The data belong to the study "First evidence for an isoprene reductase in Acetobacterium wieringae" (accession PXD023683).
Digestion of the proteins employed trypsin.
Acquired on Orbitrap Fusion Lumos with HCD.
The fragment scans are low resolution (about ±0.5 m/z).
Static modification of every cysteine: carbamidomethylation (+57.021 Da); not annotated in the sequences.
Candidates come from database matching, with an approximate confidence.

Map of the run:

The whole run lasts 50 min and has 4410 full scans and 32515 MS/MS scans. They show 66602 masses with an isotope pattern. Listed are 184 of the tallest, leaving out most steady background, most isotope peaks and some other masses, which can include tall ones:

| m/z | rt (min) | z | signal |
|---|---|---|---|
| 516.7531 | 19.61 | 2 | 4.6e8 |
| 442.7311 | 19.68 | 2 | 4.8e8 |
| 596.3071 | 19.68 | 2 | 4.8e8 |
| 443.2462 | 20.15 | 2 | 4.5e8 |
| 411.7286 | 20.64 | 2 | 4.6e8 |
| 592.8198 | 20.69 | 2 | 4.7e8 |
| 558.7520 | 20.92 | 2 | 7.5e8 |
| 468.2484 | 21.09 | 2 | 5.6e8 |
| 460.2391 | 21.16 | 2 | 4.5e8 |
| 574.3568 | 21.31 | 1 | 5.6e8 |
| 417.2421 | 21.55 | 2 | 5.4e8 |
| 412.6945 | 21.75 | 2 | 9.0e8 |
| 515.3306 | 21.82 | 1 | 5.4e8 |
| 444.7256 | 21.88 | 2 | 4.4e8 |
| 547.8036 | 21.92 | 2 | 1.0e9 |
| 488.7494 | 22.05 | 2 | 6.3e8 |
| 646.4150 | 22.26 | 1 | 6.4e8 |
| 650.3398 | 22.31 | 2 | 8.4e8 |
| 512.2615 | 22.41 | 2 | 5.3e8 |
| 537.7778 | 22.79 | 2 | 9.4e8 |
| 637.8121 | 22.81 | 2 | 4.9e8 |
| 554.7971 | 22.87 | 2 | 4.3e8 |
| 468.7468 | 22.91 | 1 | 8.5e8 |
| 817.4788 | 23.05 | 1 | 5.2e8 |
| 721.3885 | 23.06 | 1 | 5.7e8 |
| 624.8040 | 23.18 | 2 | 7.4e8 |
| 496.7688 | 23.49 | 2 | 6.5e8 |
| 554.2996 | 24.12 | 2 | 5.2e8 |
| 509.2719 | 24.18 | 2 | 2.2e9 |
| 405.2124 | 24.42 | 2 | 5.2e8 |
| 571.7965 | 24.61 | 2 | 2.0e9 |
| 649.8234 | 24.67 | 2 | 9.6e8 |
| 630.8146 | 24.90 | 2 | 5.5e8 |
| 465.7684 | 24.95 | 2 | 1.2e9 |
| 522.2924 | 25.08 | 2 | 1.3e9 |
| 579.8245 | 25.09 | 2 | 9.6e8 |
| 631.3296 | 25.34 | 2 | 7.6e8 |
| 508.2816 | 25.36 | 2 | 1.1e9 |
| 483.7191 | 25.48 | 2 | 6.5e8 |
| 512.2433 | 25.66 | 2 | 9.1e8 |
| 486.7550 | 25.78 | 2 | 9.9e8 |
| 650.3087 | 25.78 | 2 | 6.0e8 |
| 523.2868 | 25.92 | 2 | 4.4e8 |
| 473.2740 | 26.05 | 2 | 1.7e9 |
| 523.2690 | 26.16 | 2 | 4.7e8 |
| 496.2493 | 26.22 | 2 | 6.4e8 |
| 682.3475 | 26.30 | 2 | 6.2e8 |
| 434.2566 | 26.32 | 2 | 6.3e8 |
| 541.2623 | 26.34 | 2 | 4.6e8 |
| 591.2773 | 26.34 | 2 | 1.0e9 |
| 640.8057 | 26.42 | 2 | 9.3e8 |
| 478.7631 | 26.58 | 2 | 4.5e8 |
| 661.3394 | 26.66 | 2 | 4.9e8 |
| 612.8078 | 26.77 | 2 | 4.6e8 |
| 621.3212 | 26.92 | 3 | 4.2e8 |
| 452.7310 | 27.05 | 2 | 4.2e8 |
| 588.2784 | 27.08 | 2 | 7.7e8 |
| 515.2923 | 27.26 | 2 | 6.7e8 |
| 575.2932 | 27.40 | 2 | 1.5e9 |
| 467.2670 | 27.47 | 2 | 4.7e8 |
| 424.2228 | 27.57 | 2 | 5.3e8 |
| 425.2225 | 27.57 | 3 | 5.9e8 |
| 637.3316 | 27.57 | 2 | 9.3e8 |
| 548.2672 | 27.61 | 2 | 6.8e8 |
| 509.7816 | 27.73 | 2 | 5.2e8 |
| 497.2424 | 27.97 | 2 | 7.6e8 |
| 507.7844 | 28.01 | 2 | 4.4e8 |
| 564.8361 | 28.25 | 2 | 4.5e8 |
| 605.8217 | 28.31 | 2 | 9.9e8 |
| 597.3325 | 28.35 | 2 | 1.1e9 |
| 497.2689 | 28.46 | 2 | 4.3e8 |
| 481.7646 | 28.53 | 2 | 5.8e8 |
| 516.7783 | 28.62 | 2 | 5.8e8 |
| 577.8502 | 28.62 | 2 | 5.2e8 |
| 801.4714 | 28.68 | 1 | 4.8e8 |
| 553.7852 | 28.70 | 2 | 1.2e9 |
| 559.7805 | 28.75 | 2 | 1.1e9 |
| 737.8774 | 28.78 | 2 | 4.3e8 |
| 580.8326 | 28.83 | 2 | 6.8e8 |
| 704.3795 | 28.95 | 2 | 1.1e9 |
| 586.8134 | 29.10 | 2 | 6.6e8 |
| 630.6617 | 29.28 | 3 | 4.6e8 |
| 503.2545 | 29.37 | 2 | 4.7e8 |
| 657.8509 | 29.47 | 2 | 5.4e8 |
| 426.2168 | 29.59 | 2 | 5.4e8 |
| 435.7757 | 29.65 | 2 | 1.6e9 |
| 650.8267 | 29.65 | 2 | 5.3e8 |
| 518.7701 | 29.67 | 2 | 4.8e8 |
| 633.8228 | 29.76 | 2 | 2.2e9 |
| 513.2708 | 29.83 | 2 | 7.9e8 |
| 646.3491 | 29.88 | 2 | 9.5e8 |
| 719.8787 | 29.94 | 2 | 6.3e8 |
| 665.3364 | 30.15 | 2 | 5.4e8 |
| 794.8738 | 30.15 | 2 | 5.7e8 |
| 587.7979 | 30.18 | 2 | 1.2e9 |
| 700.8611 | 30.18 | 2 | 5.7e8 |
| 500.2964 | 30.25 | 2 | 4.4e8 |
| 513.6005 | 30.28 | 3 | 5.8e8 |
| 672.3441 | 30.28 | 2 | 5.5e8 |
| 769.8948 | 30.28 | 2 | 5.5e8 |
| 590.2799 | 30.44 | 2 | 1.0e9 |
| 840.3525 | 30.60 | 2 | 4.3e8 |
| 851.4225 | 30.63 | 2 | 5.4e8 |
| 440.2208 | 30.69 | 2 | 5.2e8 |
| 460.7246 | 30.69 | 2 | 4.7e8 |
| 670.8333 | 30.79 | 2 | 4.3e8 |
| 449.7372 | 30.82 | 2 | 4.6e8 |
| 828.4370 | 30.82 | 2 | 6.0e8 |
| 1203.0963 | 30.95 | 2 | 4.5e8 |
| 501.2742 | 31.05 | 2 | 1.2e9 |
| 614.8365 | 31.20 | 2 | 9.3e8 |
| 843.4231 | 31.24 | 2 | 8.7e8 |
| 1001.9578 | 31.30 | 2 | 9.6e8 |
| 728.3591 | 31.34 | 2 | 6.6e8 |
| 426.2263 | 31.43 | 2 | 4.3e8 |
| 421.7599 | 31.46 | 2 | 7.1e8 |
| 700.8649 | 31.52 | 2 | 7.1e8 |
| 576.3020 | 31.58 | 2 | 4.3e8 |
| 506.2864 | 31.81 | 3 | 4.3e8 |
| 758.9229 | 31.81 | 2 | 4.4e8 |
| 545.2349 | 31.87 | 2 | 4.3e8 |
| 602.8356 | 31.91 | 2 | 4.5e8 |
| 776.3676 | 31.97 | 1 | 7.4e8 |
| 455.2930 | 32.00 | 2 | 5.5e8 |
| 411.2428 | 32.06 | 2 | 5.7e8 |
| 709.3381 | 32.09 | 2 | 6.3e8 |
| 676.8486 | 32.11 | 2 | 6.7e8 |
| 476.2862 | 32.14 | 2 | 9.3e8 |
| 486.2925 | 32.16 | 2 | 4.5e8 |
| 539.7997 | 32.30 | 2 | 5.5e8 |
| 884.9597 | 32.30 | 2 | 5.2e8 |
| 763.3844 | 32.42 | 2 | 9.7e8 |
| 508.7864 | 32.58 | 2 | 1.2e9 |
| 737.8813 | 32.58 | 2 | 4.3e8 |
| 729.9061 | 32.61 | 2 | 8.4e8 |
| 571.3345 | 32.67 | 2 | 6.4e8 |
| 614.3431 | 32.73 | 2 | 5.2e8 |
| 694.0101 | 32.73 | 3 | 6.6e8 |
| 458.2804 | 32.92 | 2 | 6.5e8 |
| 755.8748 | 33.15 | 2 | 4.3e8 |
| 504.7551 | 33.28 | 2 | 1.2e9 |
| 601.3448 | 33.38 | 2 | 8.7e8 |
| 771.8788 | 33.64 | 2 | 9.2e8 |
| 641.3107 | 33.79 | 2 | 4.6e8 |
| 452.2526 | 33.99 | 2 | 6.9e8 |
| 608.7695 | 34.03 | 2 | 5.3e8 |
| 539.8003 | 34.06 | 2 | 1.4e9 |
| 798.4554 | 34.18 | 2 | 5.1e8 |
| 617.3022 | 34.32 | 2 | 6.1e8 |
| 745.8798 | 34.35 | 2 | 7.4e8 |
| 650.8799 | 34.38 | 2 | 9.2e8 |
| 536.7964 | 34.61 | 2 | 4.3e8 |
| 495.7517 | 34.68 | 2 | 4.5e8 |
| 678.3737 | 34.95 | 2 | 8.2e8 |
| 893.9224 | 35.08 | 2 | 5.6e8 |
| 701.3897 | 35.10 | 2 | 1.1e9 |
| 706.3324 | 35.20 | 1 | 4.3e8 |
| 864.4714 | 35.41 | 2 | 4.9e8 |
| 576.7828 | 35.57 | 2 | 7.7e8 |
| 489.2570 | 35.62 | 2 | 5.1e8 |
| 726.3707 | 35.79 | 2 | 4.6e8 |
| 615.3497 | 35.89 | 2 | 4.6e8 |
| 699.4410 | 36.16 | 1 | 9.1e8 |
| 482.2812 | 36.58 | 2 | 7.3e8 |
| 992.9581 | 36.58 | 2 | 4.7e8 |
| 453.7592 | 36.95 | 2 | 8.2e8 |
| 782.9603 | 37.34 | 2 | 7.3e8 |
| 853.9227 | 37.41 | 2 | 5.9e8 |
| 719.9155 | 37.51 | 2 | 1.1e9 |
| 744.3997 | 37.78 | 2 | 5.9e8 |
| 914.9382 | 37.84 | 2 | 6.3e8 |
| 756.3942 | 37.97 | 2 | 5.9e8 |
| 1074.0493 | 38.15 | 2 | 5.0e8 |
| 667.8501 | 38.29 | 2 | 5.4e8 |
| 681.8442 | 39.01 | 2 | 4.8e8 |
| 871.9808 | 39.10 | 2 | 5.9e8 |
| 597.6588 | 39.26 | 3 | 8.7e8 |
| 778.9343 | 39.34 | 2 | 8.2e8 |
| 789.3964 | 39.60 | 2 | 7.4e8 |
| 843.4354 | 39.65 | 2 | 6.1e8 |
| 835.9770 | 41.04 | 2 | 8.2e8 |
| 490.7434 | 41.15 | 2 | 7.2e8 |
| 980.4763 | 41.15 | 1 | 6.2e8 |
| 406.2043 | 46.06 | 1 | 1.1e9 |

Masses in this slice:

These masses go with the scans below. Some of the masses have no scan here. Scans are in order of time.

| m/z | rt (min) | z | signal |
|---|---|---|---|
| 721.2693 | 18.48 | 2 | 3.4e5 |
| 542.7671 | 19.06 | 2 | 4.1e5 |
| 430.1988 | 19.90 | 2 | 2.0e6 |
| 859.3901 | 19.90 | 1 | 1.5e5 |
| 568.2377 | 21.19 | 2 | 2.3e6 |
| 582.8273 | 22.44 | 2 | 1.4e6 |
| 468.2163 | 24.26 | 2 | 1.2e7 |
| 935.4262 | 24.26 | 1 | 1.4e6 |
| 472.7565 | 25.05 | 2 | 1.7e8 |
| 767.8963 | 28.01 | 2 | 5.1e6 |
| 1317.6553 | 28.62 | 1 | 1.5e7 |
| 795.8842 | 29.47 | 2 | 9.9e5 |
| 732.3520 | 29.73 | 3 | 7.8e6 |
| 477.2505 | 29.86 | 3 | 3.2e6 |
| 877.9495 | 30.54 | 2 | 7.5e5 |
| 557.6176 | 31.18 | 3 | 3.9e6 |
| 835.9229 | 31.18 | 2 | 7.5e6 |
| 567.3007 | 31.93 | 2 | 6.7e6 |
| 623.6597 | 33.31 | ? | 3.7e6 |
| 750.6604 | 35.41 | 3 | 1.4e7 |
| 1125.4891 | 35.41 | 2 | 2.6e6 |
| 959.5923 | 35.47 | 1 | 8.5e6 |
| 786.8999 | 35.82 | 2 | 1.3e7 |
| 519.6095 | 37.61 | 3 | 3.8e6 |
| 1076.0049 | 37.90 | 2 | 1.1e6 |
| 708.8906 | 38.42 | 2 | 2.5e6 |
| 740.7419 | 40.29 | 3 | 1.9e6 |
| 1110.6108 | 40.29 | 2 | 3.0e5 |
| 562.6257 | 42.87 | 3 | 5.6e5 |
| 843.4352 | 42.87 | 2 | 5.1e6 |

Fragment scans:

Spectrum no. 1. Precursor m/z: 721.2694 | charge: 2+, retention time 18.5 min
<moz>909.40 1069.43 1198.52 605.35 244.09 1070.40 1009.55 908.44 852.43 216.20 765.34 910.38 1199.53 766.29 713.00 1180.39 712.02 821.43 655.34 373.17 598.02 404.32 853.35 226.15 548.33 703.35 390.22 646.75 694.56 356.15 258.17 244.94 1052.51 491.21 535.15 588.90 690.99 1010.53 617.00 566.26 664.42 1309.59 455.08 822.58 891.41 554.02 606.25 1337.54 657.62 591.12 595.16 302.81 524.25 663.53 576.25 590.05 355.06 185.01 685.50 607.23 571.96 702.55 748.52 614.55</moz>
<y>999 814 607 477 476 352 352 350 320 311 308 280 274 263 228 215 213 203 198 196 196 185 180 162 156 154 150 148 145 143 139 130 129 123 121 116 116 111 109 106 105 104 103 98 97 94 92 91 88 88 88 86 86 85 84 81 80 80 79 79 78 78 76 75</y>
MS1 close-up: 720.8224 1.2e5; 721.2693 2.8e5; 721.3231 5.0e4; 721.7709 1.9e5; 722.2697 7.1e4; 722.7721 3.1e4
Interpreted peaks:
y4	404.32
y5	491.21
y6	548.33
y7	605.35
y8	765.34
y9	852.43
y10	909.40
y11	1069.43
y11++	535.15
y12	1198.52
y13++	664.42
b2	244.09
b3	373.17
y2-H2O	258.17
y8-NH3	748.52
y10-H2O	891.41
b2-H2O	226.15
b3-NH3	356.15
a2	216.20
y7 isotope	606.25
y9 isotope	853.35
y10 isotope	910.38
y11 isotope	1070.40
y12 isotope	1199.53
Hits:
1) NEECGSCGGSGAEK (very strong)

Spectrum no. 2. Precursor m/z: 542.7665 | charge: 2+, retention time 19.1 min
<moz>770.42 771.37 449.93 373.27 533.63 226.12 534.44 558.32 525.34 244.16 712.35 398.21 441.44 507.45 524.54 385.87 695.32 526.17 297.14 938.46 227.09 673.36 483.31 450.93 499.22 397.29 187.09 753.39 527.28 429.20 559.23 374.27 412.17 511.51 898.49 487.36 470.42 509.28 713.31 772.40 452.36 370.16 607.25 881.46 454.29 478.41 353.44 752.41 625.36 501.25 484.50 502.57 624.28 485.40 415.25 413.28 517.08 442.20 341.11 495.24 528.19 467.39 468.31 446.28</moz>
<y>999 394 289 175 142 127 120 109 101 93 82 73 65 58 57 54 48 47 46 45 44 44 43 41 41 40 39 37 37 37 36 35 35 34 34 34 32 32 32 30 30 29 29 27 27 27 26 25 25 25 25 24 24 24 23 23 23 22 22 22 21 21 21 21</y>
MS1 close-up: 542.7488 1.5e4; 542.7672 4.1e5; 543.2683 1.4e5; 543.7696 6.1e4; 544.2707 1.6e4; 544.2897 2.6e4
Interpreted peaks:
y3	373.27
y8	770.42
b5	487.36
b6	558.32
b8	712.35
y4-H2O	452.36
y5-H2O	509.28
y8-H2O	752.41
y8-NH3	753.39
b3-H2O	297.14
b4-H2O	412.17
b8-NH3	695.32
precursor-H2O++	533.63
y3 isotope	374.27
b6 isotope	559.23
b8 isotope	713.31
y8 isotope	771.37
Hits:
1) QVSDGAGPPEK (strong)

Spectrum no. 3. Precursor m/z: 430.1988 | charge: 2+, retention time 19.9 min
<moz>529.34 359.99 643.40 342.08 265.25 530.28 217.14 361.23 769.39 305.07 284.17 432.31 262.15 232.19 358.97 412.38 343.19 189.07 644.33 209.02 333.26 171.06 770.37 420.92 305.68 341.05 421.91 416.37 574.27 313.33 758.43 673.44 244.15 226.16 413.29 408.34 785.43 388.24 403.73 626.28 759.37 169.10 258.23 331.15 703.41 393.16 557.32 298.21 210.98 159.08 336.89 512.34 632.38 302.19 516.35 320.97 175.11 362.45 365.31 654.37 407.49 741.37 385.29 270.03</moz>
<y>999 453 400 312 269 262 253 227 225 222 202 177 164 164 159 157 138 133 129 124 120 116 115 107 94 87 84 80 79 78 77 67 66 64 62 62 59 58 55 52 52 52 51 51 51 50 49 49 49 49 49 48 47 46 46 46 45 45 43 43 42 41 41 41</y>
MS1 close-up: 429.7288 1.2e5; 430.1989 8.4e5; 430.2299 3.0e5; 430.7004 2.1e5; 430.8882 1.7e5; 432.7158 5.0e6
Interpreted peaks:
y1	175.11
y2	232.19
y3	361.23
y4	432.31
y5	529.34
y5++	265.25
y6	643.40
y7	758.43
b2	217.14
b3	331.15
y5-NH3	512.34
y7-NH3	741.37
a2	189.07
y5 isotope	530.28
y6 isotope	644.33
Hits:
1) TDNPAEGR (very strong)

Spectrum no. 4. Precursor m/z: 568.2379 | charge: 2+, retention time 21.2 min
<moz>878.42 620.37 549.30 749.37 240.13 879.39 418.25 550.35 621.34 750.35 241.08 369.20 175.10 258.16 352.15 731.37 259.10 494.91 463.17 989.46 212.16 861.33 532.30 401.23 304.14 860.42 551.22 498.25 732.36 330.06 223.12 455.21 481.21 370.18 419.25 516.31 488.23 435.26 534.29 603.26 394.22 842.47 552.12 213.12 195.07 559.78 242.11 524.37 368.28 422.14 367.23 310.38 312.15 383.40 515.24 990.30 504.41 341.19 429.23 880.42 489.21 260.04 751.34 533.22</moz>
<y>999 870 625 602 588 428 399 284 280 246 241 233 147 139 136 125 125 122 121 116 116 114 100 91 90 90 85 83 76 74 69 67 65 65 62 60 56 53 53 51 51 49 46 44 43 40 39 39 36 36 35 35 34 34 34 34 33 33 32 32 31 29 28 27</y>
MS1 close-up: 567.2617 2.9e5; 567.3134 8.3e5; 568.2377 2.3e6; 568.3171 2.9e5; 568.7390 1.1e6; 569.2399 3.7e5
Interpreted peaks:
y1	175.10
y2	304.14
y3	418.25
y4	549.30
y5	620.37
y6	749.37
y7	878.42
b2	258.16
b4	516.31
y3-NH3	401.23
y4-NH3	532.30
y5-NH3	603.26
y6-H2O	731.37
y7-H2O	860.42
y7-NH3	861.33
y8-NH3	989.46
y8-H2O++	494.91
b2-H2O	240.13
b3-H2O	369.20
b4-H2O	498.25
a4	488.23
y3 isotope	419.25
y4-NH3 isotope	533.22
y4 isotope	550.35
y5 isotope	621.34
y6 isotope	750.35
y7 isotope	879.39
y8-NH3 isotope	990.30
Hits:
1) EQEEAMNER (very strong)

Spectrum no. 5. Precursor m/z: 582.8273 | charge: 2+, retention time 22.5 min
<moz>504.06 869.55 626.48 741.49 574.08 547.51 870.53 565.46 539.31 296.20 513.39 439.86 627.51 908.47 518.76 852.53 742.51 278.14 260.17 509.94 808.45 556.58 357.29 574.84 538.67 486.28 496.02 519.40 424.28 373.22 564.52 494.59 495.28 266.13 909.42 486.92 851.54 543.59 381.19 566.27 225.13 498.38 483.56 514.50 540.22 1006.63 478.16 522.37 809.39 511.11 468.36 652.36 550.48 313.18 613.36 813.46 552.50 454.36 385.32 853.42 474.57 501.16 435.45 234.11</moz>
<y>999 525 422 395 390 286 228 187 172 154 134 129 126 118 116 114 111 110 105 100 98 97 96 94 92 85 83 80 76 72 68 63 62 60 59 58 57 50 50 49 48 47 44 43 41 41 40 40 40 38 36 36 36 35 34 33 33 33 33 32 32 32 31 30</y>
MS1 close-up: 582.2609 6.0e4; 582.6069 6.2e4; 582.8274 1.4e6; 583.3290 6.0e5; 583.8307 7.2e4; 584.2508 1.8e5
Interpreted peaks:
y2	260.17
y3	357.29
y4	513.39
y5	626.48
y6	741.49
y7	869.55
y7++	435.45
y8	1006.63
y8++	504.06
y9++	547.51
b3	296.20
b4	424.28
b5	539.31
b6	652.36
b7	808.45
b9++	509.94
y7-H2O	851.54
y7-NH3	852.53
b3-H2O	278.14
precursor-H2O++	574.08
y4 isotope	514.50
b5 isotope	540.22
y5 isotope	627.51
y6 isotope	742.51
b7 isotope	809.39
y7-NH3 isotope	853.42
y7 isotope	870.53
Hits:
1) ASHQDIRPLK (very strong)

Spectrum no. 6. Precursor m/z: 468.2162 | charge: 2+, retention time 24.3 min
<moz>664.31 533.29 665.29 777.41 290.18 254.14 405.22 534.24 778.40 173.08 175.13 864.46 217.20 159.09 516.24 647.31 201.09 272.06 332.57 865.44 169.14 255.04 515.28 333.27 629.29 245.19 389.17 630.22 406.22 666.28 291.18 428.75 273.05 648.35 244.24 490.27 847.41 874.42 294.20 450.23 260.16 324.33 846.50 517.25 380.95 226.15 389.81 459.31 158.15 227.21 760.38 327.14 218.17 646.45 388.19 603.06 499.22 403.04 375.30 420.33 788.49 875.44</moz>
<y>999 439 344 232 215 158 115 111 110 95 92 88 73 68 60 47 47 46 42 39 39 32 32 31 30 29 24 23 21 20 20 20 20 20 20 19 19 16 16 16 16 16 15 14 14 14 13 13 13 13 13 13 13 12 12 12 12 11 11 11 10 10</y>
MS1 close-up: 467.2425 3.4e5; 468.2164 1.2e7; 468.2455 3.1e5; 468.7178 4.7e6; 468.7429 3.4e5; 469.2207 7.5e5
Interpreted peaks:
y1	175.13
y2	290.18
y3	405.22
y4	533.29
y5	664.31
y6	777.41
y6++	389.17
y7	864.46
b2	159.09
y4-H2O	515.28
y4-NH3	516.24
y5-NH3	647.31
b3-H2O	254.14
b6-NH3	629.29
y3 isotope	406.22
y4-NH3 isotope	517.25
y4 isotope	534.24
y5-NH3 isotope	648.35
y5 isotope	665.29
y6 isotope	778.40
y7 isotope	865.44
Hits:
1) ASIMQDDR (very strong)

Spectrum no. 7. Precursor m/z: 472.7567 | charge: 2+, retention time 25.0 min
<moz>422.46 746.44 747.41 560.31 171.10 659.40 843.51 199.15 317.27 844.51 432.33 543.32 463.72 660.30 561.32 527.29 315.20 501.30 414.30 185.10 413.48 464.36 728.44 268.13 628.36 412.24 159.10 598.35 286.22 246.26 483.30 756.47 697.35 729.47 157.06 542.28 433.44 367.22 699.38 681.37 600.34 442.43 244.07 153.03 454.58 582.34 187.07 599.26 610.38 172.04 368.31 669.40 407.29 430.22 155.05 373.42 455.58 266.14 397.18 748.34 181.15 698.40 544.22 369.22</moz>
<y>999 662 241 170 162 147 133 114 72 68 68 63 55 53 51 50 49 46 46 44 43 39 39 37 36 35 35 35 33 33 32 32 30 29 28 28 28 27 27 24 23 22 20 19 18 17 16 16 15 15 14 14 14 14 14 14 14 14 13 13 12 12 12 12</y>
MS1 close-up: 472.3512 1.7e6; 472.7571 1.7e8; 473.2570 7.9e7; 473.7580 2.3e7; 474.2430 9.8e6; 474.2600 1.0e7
Interpreted peaks:
y2	246.26
y3	317.27
y4	432.33
y5	560.31
y6	659.40
y7	746.44
y8	843.51
y8++	422.46
b2	199.15
b3	286.22
b6	628.36
b7	699.38
y4-H2O	414.30
y5-H2O	542.28
y5-NH3	543.32
y7-H2O	728.44
b3-H2O	268.13
b4-H2O	367.22
b7-H2O	681.37
a2	171.10
a6	600.34
y5-NH3 isotope	544.22
y5 isotope	561.32
y6 isotope	660.30
y7 isotope	747.41
y8 isotope	844.51
Hits:
1) TPSVQDAVK (very strong)

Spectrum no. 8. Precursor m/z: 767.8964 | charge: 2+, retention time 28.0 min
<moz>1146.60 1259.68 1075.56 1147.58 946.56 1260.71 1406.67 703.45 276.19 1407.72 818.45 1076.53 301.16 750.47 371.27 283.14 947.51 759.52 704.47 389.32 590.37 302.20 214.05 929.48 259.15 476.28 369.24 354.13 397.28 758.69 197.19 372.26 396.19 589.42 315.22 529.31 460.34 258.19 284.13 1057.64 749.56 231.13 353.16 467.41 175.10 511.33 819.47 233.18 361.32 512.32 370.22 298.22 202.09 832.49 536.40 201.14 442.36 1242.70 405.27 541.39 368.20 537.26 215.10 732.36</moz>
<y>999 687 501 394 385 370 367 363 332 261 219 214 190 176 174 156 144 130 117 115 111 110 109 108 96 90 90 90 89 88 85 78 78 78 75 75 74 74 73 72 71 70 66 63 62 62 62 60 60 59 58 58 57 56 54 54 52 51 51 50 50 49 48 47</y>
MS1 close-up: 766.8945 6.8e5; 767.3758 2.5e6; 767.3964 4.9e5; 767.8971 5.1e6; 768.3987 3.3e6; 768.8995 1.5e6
Interpreted peaks:
y1	175.10
y3	405.27
y4	476.28
y5	590.37
y6	703.45
y7	818.45
y8	946.56
y9	1075.56
y10	1146.60
y11	1259.68
y12	1406.67
b3	389.32
b4	460.34
b5	589.42
b7	832.49
y8-NH3	929.48
y9-H2O	1057.64
y9-H2O++	529.31
b3-H2O	371.27
b4-H2O	442.36
a3	361.32
b2-NH3 or y2-NH3	259.15
y2 or b2	276.19
y6 isotope	704.47
y7 isotope	819.47
y8 isotope	947.51
y9 isotope	1076.53
y10 isotope	1147.58
y11 isotope	1260.71
y12 isotope	1407.72
Hits:
1) KFIAEQDLNAETR (very strong)

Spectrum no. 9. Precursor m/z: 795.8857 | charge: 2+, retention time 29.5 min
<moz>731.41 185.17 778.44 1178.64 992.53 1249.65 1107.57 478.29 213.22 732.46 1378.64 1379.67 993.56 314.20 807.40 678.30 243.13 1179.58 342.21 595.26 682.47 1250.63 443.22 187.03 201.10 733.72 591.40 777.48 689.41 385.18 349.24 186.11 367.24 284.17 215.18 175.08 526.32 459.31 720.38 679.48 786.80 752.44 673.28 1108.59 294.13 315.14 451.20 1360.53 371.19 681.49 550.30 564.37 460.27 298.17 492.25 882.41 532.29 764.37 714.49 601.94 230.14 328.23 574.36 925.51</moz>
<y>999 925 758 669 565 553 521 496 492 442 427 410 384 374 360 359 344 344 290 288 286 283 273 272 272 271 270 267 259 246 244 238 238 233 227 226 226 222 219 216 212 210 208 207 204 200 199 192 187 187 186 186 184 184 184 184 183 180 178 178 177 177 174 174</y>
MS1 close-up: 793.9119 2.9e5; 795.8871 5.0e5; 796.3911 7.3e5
Interpreted peaks:
y3	349.24
y4	478.29
y5	591.40
y6	678.30
y7	807.40
y9	992.53
y10	1107.57
y11	1178.64
y12	1249.65
y13	1378.64
b2	213.22
b3	342.21
y2-NH3	201.10
y5-NH3	574.36
a2	185.17
a3	314.20
precursor-H2O++	786.80
y9 isotope	993.56
y10 isotope	1108.59
y11 isotope	1179.58
y12 isotope	1250.63
y13 isotope	1379.67
Hits:
1) VLEAADGQESIEMAK (very strong)

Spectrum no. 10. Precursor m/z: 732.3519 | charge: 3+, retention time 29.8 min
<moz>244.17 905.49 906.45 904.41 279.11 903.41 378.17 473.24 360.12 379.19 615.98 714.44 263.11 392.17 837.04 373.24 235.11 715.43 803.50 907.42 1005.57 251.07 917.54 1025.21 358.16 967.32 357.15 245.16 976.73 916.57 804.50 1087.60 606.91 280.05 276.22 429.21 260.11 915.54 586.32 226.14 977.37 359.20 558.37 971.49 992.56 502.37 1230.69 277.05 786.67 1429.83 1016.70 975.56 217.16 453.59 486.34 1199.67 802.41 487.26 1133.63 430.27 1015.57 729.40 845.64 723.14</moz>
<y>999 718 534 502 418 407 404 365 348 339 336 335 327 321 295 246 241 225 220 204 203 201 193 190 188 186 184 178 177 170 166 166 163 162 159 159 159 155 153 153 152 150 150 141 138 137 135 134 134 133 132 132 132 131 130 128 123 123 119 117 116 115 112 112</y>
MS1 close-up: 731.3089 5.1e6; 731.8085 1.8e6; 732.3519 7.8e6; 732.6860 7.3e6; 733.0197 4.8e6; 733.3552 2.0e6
Interpreted peaks:
y2	244.17
y6	729.40
y8	971.49
y8++	486.34
y13++	786.67
y14++	837.04
b2	263.11
b3	392.17
b16++	976.73
b17++	1025.21
y2-H2O	226.14
b14-H2O++	845.64
a2	235.11
y16++ or b16-H2O++	967.32
Hits:
1) FDEMTEDEKVEIIKEDPK (very strong)

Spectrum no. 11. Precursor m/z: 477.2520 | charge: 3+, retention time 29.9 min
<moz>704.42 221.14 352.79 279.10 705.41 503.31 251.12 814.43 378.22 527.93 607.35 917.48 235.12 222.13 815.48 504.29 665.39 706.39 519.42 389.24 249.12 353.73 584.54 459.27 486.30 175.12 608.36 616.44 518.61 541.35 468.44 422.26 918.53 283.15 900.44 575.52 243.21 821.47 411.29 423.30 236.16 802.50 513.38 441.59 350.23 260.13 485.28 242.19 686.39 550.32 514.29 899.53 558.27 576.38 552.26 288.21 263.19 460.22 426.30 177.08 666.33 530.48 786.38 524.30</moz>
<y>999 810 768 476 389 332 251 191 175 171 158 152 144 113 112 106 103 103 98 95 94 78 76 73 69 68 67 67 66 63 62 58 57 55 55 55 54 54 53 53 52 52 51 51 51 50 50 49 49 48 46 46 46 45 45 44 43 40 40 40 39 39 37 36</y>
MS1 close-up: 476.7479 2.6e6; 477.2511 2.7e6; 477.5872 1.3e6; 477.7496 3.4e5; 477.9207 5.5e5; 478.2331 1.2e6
Interpreted peaks:
y1	175.12
y2	288.21
y3	389.24
y4	503.31
y5	616.44
y7	802.50
y8	917.48
y8++	459.27
y9++	527.93
y10++	584.54
b2	263.19
b4	513.38
b7	814.43
y4-NH3	486.30
a2	235.12
y4 isotope	504.29
b7 isotope	815.48
y8 isotope	918.53
Hits:
1) YVIHN[Deamidated]GEINTLR (strong)

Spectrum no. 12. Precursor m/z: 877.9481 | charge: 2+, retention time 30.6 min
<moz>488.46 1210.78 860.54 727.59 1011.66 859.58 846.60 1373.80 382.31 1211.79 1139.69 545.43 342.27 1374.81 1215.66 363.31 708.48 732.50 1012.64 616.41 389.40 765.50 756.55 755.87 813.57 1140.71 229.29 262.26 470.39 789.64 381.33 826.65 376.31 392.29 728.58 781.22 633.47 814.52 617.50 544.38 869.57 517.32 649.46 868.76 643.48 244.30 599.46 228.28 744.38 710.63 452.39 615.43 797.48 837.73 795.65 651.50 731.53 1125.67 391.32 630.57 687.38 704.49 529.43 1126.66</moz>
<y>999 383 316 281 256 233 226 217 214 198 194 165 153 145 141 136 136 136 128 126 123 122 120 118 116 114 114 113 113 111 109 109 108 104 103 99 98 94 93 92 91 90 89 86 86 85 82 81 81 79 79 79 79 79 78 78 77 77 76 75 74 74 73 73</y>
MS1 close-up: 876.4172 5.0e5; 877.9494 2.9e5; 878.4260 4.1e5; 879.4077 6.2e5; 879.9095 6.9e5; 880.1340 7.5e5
Interpreted peaks:
y3	389.40
y5	630.57
y6	727.59
y7	826.65
y9	1011.66
y10	1139.69
y11	1210.78
y12	1373.80
y12++	687.38
b3	382.31
b4	545.43
b5	616.41
b6	744.38
b10	1125.67
y6-NH3	710.63
b2-NH3	228.28
b5-NH3	599.46
y4 or a4	517.32
y6 isotope	728.58
y9 isotope	1012.64
y10 isotope	1140.71
y11 isotope	1211.79
y12 isotope	1374.81
Hits:
1) N[Deamidated]EHYAQGQVPLQTLR (weak)
2) NEHYAQ[Deamidated]GQVPLQTLR (very weak)
3) NEHYAQGQVPLQTLR selected as M+1 (very weak)

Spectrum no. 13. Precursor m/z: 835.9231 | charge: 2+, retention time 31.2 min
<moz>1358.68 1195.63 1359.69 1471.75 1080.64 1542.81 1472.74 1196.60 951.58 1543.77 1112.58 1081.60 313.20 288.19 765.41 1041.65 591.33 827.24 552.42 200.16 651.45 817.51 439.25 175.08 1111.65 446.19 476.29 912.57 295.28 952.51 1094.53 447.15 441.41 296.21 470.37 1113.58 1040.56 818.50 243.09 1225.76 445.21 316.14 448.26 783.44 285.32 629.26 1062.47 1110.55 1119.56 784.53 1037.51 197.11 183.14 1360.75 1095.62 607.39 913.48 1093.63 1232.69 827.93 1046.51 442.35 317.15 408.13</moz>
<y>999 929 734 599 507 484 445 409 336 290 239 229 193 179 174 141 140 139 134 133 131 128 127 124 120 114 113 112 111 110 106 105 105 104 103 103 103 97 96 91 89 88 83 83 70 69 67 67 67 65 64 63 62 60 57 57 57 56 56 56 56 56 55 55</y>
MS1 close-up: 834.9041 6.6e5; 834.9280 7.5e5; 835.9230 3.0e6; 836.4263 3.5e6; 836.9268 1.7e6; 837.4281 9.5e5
Interpreted peaks:
y1	175.08
y3	439.25
y4	552.42
y5	651.45
y6	765.41
y8	951.58
y9	1080.64
y10	1195.63
y11	1358.68
y12	1471.75
y13	1542.81
b2	200.16
b3	313.20
b4	476.29
b5	591.33
b10	1119.56
b11	1232.69
y9-H2O	1062.47
b2-NH3	183.14
b3-H2O	295.28
b7-H2O	817.51
a3	285.32
precursor-H2O++	827.24
y8 isotope	952.51
y9 isotope	1081.60
y10 isotope	1196.60
y11 isotope	1359.69
y12 isotope	1472.74
y13 isotope	1543.77
Hits:
1) KALYDEDANVLTYR (very strong)

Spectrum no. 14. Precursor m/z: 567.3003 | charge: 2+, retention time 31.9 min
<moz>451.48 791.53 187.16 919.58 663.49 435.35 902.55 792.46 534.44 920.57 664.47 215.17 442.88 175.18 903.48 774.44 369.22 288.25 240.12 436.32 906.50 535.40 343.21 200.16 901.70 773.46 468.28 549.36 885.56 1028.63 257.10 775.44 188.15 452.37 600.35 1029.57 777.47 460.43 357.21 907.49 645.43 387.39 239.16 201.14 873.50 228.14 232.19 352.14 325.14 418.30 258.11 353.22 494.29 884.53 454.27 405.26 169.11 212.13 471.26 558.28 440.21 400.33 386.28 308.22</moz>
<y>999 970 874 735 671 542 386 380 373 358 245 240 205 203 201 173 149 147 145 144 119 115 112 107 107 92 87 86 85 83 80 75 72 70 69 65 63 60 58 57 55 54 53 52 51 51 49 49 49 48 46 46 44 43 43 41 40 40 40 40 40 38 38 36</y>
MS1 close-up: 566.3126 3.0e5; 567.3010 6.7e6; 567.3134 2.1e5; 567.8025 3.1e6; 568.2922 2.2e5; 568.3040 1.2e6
Interpreted peaks:
y1	175.18
y2	288.25
y3	435.35
y4	534.44
y5	663.49
y6	791.53
y7	919.58
y7++	460.43
b2	215.17
b3	343.21
b4	471.26
b5	600.35
y3-NH3	418.30
y5-H2O	645.43
y6-H2O	773.46
y6-NH3	774.44
y7-NH3	902.55
y7-H2O++	451.48
b3-H2O	325.14
b4-NH3	454.27
a2	187.16
y3 isotope	436.32
y4 isotope	535.40
y5 isotope	664.47
y6-NH3 isotope	775.44
y6 isotope	792.46
y7-NH3 isotope	903.48
y7 isotope	920.57
Hits:
1) DVQQEVFIR (very strong)

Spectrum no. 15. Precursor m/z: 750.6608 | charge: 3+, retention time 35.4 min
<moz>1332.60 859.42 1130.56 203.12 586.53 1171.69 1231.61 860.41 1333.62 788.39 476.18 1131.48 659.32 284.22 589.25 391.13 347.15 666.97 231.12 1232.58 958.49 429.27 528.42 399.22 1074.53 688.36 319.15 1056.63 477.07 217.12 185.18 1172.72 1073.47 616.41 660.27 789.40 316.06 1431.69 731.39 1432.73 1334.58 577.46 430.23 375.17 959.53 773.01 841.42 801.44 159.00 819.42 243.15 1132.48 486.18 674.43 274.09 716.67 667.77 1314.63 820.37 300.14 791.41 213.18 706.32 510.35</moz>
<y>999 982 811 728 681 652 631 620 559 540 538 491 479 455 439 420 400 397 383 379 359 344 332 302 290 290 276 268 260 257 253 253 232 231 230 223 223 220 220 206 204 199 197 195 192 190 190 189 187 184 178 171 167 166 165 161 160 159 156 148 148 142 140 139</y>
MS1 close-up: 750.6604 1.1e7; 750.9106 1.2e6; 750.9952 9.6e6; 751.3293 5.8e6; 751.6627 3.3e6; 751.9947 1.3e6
Interpreted peaks:
y2	284.22
y3	399.22
y4	528.42
y5	659.32
y6	788.39
y7	859.42
y8	958.49
y9	1073.47
y10	1130.56
y11	1231.61
y11++	616.41
y12	1332.60
y12++	666.97
y13	1431.69
y13++	716.67
y14++	773.01
b2	231.12
b3	391.13
b5	706.32
b6	819.42
b10++	589.25
y7-H2O	841.42
y12-H2O	1314.63
b2-H2O	213.18
b6-H2O	801.44
a2	203.12
a6	791.41
imm W	159.00
y5 isotope	660.27
y6 isotope	789.40
y7 isotope	860.41
y8 isotope	959.53
y10 isotope	1131.48
y11 isotope	1232.58
y12 isotope	1333.62
y13 isotope	1432.73
Hits:
1) TECWELVTTGDVAEMEDHK (very strong)

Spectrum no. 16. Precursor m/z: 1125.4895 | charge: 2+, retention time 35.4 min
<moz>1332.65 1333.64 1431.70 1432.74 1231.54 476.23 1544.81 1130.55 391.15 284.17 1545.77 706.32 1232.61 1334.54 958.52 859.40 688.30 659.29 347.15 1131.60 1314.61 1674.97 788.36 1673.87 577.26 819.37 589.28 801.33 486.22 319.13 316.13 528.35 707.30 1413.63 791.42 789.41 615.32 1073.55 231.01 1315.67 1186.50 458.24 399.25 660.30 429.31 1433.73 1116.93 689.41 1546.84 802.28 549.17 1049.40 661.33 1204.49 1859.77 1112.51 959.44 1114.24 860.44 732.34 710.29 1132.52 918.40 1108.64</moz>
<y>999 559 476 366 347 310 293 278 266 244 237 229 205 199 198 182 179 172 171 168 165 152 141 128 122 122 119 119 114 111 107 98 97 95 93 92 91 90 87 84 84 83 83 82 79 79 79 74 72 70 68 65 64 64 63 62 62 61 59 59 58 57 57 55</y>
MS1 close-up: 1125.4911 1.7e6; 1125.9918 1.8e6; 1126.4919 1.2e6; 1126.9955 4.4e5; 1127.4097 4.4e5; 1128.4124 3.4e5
Same neutral mass as scan 15, in a different charge state and at about the same time. Shared peaks include that scan's y6, y7, y8, y9, y10, y11, y12 and y13.
Interpreted peaks:
y2	284.17
y3	399.25
y4	528.35
y5	659.29
y6	788.36
y7	859.40
y8	958.52
y9	1073.55
y10	1130.55
y11	1231.54
y12	1332.65
y13	1431.70
y14	1544.81
y15	1673.87
y16	1859.77
b2	231.01
b3	391.15
b4	577.26
b5	706.32
b6	819.37
b7	918.40
y10-H2O	1112.51
y12-H2O	1314.61
y13-H2O	1413.63
b5-H2O	688.30
b6-H2O	801.33
a4	549.17
a6	791.42
y5 isotope	660.30
b5-H2O isotope	689.41
b5 isotope	707.30
y6 isotope	789.41
b6-H2O isotope	802.28
y7 isotope	860.44
y8 isotope	959.44
y10 isotope	1131.60
y11 isotope	1232.61
y12-H2O isotope	1315.67
y12 isotope	1333.64
y13 isotope	1432.74
y14 isotope	1545.77
y15 isotope	1674.97
Hits:
1) TECWELVTTGDVAEMEDHK (very strong)

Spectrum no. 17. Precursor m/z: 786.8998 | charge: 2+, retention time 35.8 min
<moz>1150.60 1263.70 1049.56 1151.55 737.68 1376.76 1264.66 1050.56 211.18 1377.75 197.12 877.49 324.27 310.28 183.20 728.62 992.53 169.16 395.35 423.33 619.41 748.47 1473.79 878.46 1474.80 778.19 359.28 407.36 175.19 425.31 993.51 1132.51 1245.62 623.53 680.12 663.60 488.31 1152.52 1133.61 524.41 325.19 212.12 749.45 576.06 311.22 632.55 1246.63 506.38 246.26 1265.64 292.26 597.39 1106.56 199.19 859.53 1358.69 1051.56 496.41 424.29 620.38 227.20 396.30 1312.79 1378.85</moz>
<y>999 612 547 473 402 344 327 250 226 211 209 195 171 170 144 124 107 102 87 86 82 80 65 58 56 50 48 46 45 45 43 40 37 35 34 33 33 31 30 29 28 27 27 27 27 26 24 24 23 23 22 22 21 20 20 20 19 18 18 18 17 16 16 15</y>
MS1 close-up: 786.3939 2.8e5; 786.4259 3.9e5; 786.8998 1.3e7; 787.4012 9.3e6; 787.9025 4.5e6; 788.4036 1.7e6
Interpreted peaks:
y1	175.19
y2	246.26
y3	359.28
y4	488.31
y5	619.41
y6	748.47
y7	877.49
y8	992.53
y9	1049.56
y10	1150.60
y10++	576.06
y11	1263.70
y11++	632.55
y12	1376.76
y13	1473.79
y13++	737.68
b2	197.12
b3	310.28
b4	423.33
b5	524.41
y7-H2O	859.53
y10-H2O	1132.51
y11-H2O	1245.62
y12-H2O	1358.69
y13-H2O++	728.62
b3-H2O	292.26
b5-H2O	506.38
a2	169.16
a4	395.35
a5	496.41
precursor-H2O++	778.19
b4 isotope	424.29
y5 isotope	620.38
y6 isotope	749.45
y7 isotope	878.46
y8 isotope	993.51
y9 isotope	1050.56
y10 isotope	1151.55
y11 isotope	1264.66
y12 isotope	1377.75
y13 isotope	1474.80
Hits:
1) VPLLTGDEEMELAR (very strong)

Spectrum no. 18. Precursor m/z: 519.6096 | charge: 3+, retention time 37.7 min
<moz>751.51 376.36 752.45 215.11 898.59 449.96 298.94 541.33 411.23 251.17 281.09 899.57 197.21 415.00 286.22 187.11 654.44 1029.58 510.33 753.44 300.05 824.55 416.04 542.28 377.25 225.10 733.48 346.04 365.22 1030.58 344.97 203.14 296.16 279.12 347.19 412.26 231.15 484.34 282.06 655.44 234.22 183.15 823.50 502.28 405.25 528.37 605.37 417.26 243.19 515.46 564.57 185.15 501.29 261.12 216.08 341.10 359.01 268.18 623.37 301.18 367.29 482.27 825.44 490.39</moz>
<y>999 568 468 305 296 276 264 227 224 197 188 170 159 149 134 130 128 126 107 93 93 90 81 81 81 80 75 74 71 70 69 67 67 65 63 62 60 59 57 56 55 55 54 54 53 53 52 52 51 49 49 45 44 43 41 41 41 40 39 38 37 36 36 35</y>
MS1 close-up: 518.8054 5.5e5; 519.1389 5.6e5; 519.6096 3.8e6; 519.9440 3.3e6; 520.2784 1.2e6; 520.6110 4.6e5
Interpreted peaks:
y2	234.22
y4	484.34
y5	541.33
y6	654.44
y7	751.51
y7++	376.36
y7+++	251.17
y8	898.59
y8++	449.96
y9	1029.58
y9++	515.46
b2	243.19
y7-H2O	733.48
b3-H2O	296.16
b4-H2O	411.23
b5-H2O	510.33
a2	215.11
a3	286.22
b4-H2O isotope	412.26
y5 isotope	542.28
y6 isotope	655.44
y7 isotope	752.45
y8 isotope	899.57
y9 isotope	1030.58
Hits:
1) ELADVMFPIGHLSK (very strong)

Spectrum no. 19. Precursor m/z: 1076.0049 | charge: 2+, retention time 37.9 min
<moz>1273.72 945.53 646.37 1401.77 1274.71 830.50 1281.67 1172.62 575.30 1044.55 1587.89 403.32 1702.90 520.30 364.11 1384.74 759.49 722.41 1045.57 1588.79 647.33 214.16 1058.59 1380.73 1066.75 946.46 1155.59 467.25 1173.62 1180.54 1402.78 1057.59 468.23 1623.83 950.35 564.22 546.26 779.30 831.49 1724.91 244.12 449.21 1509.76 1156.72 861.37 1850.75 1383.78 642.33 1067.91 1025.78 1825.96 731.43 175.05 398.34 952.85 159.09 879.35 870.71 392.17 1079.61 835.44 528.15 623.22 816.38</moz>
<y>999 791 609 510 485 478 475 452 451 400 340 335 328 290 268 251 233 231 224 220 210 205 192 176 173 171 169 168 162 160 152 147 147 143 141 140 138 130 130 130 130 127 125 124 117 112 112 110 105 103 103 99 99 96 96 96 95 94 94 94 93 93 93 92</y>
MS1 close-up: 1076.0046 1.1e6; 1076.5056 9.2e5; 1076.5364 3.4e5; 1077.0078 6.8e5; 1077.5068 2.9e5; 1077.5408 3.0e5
Interpreted peaks:
y1	175.05
y3	403.32
y5	575.30
y6	646.37
y7	759.49
y8	830.50
y9	945.53
y10	1044.55
y11	1172.62
y12	1273.72
y13	1401.77
y14	1587.89
y15	1702.90
b4	449.21
b5	564.22
y11-NH3	1155.59
y13-H2O	1383.78
y13-NH3	1384.74
b5-H2O	546.26
b7-NH3	861.37
a6	722.41
imm W	159.09
y6 isotope	647.33
y8 isotope	831.49
y9 isotope	946.46
y10 isotope	1045.57
y11-NH3 isotope	1156.72
y11 isotope	1173.62
y12 isotope	1274.71
y13 isotope	1402.78
y14 isotope	1588.79
Hits:
1) VTTM[Oxidation]DWQTQVDAIAGDVER (very strong)

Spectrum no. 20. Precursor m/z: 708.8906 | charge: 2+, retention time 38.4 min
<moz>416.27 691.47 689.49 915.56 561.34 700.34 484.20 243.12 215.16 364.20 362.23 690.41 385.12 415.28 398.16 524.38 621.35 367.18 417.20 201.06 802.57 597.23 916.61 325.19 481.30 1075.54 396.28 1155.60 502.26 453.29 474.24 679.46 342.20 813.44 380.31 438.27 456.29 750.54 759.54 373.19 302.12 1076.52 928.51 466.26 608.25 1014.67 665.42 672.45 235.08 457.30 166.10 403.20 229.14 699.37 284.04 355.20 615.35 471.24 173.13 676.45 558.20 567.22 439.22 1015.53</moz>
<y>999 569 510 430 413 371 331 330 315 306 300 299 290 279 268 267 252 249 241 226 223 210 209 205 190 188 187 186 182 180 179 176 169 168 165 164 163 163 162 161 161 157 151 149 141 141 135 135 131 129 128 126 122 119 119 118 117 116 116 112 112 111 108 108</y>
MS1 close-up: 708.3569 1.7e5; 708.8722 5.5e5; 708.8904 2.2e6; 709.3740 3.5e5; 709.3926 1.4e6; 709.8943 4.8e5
Interpreted peaks:
y1	166.10
y5	561.34
y6	689.49
y7	802.57
y8	915.56
y9	1014.67
b3	302.12
b4	403.20
b5	502.26
b6	615.35
y6-NH3	672.45
b3-H2O	284.04
b4-H2O	385.12
b5-H2O	484.20
a5	474.24
precursor-H2O++	700.34
y6 isotope	690.41
y8 isotope	916.61
y9 isotope	1015.53
Hits:
1) EGDTVLIKPNLAF (very strong)

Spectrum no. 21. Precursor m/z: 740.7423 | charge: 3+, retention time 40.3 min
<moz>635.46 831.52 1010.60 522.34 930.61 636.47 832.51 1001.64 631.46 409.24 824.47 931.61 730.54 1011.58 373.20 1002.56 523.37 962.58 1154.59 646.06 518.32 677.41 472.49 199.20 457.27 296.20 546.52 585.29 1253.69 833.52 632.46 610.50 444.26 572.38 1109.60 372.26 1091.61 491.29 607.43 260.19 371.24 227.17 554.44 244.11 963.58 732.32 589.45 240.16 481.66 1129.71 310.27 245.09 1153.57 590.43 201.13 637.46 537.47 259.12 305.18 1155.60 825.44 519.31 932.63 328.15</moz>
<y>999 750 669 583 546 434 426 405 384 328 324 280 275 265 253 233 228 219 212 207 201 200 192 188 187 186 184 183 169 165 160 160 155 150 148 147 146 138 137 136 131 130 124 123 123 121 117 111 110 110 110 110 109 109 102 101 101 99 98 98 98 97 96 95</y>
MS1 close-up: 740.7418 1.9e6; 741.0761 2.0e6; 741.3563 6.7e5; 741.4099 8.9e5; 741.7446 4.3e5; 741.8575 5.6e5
Interpreted peaks:
y2	260.19
y4	518.32
y5	631.46
y6	730.54
y7	831.52
y8	930.61
y9	1001.64
y10	1129.71
b3	296.20
b4	409.24
b5	522.34
b6	635.46
b9	962.58
b10	1091.61
b10++	546.52
b11++	610.50
b12++	646.06
y3-H2O	371.24
y3-NH3	372.26
b10-H2O++	537.47
a6	607.43
b5 isotope	523.37
y5 isotope	632.46
b6 isotope	636.47
y7 isotope	832.51
y8 isotope	931.61
b9 isotope	963.58
y9 isotope	1002.56
Hits:
1) ASHILLPTEEQAVTVIEEIK (very strong)

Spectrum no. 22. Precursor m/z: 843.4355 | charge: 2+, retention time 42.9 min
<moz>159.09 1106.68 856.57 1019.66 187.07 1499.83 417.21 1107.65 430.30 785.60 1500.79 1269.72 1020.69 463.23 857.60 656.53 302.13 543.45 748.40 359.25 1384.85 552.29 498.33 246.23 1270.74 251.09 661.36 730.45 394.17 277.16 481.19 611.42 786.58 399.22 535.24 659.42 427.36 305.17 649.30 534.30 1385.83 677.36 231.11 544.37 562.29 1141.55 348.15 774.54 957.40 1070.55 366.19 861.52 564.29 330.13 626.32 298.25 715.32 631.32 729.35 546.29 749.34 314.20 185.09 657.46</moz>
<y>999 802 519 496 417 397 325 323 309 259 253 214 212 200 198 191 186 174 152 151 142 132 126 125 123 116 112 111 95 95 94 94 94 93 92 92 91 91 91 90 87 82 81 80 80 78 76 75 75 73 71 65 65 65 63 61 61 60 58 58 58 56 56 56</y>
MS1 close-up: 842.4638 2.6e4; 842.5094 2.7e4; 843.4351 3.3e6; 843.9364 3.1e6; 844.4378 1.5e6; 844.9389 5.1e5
Interpreted peaks:
y2	246.23
y3	359.25
y4	430.30
y5	543.45
y6	656.53
y7	785.60
y8	856.57
y9	1019.66
y10	1106.68
y11	1269.72
y12	1384.85
y13	1499.83
b2	187.07
b3	302.13
b4	417.21
y11-H2O++	626.32
b4-H2O	399.22
b5-H2O	562.29
b6-H2O	649.30
a2	159.09
a5	552.29
y5 isotope	544.37
y6 isotope	657.46
y7 isotope	786.58
y8 isotope	857.60
y9 isotope	1020.69
y10 isotope	1107.65
y11 isotope	1270.74
y12 isotope	1385.83
y13 isotope	1500.79
Hits:
1) SVDDYSYAELLALVK (very strong)

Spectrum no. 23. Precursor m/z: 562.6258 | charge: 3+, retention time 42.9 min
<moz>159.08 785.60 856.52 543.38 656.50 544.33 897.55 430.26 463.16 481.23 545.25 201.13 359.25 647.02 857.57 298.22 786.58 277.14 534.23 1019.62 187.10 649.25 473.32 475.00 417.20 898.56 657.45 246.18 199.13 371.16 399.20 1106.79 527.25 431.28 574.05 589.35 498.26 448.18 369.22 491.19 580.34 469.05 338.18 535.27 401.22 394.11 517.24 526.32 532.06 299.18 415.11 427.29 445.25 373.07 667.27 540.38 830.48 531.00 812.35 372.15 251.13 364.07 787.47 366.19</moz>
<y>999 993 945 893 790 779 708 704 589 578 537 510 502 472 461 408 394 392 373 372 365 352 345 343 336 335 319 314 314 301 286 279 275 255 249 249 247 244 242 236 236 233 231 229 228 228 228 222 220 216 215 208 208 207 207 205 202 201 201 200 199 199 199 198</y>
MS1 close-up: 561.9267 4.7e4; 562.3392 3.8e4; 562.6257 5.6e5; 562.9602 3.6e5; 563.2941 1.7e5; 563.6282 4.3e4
The same neutral mass as scan 22, at another charge and at about the same time. The peaks in common include that scan's y2, y3, y4, y5, y6, y7, y8 and y9.
Interpreted peaks:
y2	246.18
y3	359.25
y4	430.26
y5	543.38
y6	656.50
y7	785.60
y8	856.52
y9	1019.62
b2	187.10
b4	417.20
b5	580.34
b6	667.27
y5-NH3	526.32
b4-H2O	399.20
b6-H2O	649.25
b7-H2O	812.35
a2	159.08
y4 isotope	431.28
y6 isotope	657.45
y7 isotope	786.58
y8 isotope	857.57
Hits:
1) SVDDYSYAELLALVK (very strong)

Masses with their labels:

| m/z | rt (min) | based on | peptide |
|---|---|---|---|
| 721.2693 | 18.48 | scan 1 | NEECGSCGGSGAEK |
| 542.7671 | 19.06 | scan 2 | QVSDGAGPPEK |
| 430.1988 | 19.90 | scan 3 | TDNPAEGR |
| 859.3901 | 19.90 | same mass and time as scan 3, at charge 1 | TDNPAEGR |
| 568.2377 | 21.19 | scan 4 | EQEEAMNER |
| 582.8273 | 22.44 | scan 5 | ASHQDIRPLK |
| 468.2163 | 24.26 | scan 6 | ASIMQDDR |
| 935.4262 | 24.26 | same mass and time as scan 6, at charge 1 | ASIMQDDR |
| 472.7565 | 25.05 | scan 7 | TPSVQDAVK |
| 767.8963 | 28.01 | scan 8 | KFIAEQDLNAETR |
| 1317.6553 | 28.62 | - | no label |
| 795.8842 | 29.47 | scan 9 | VLEAADGQESIEMAK |
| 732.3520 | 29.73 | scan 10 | FDEMTEDEKVEIIKEDPK |
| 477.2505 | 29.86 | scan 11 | YVIHN[Deamidated]GEINTLR |
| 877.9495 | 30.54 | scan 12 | N[Deamidated]EHYAQGQVPLQTLR (uncertain) |
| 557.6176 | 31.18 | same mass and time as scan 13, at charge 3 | KALYDEDANVLTYR |
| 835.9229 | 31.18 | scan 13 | KALYDEDANVLTYR |
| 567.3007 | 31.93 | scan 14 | DVQQEVFIR |
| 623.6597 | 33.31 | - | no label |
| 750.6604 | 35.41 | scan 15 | TECWELVTTGDVAEMEDHK |
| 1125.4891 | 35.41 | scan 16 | TECWELVTTGDVAEMEDHK |
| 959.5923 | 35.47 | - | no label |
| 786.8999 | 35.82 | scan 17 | VPLLTGDEEMELAR |
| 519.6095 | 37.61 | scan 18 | ELADVMFPIGHLSK |
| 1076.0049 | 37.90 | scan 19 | VTTM[Oxidation]DWQTQVDAIAGDVER |
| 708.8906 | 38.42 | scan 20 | EGDTVLIKPNLAF |
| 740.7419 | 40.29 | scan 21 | ASHILLPTEEQAVTVIEEIK |
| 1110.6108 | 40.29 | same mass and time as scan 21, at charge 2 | ASHILLPTEEQAVTVIEEIK |
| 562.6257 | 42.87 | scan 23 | SVDDYSYAELLALVK |
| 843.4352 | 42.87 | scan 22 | SVDDYSYAELLALVK |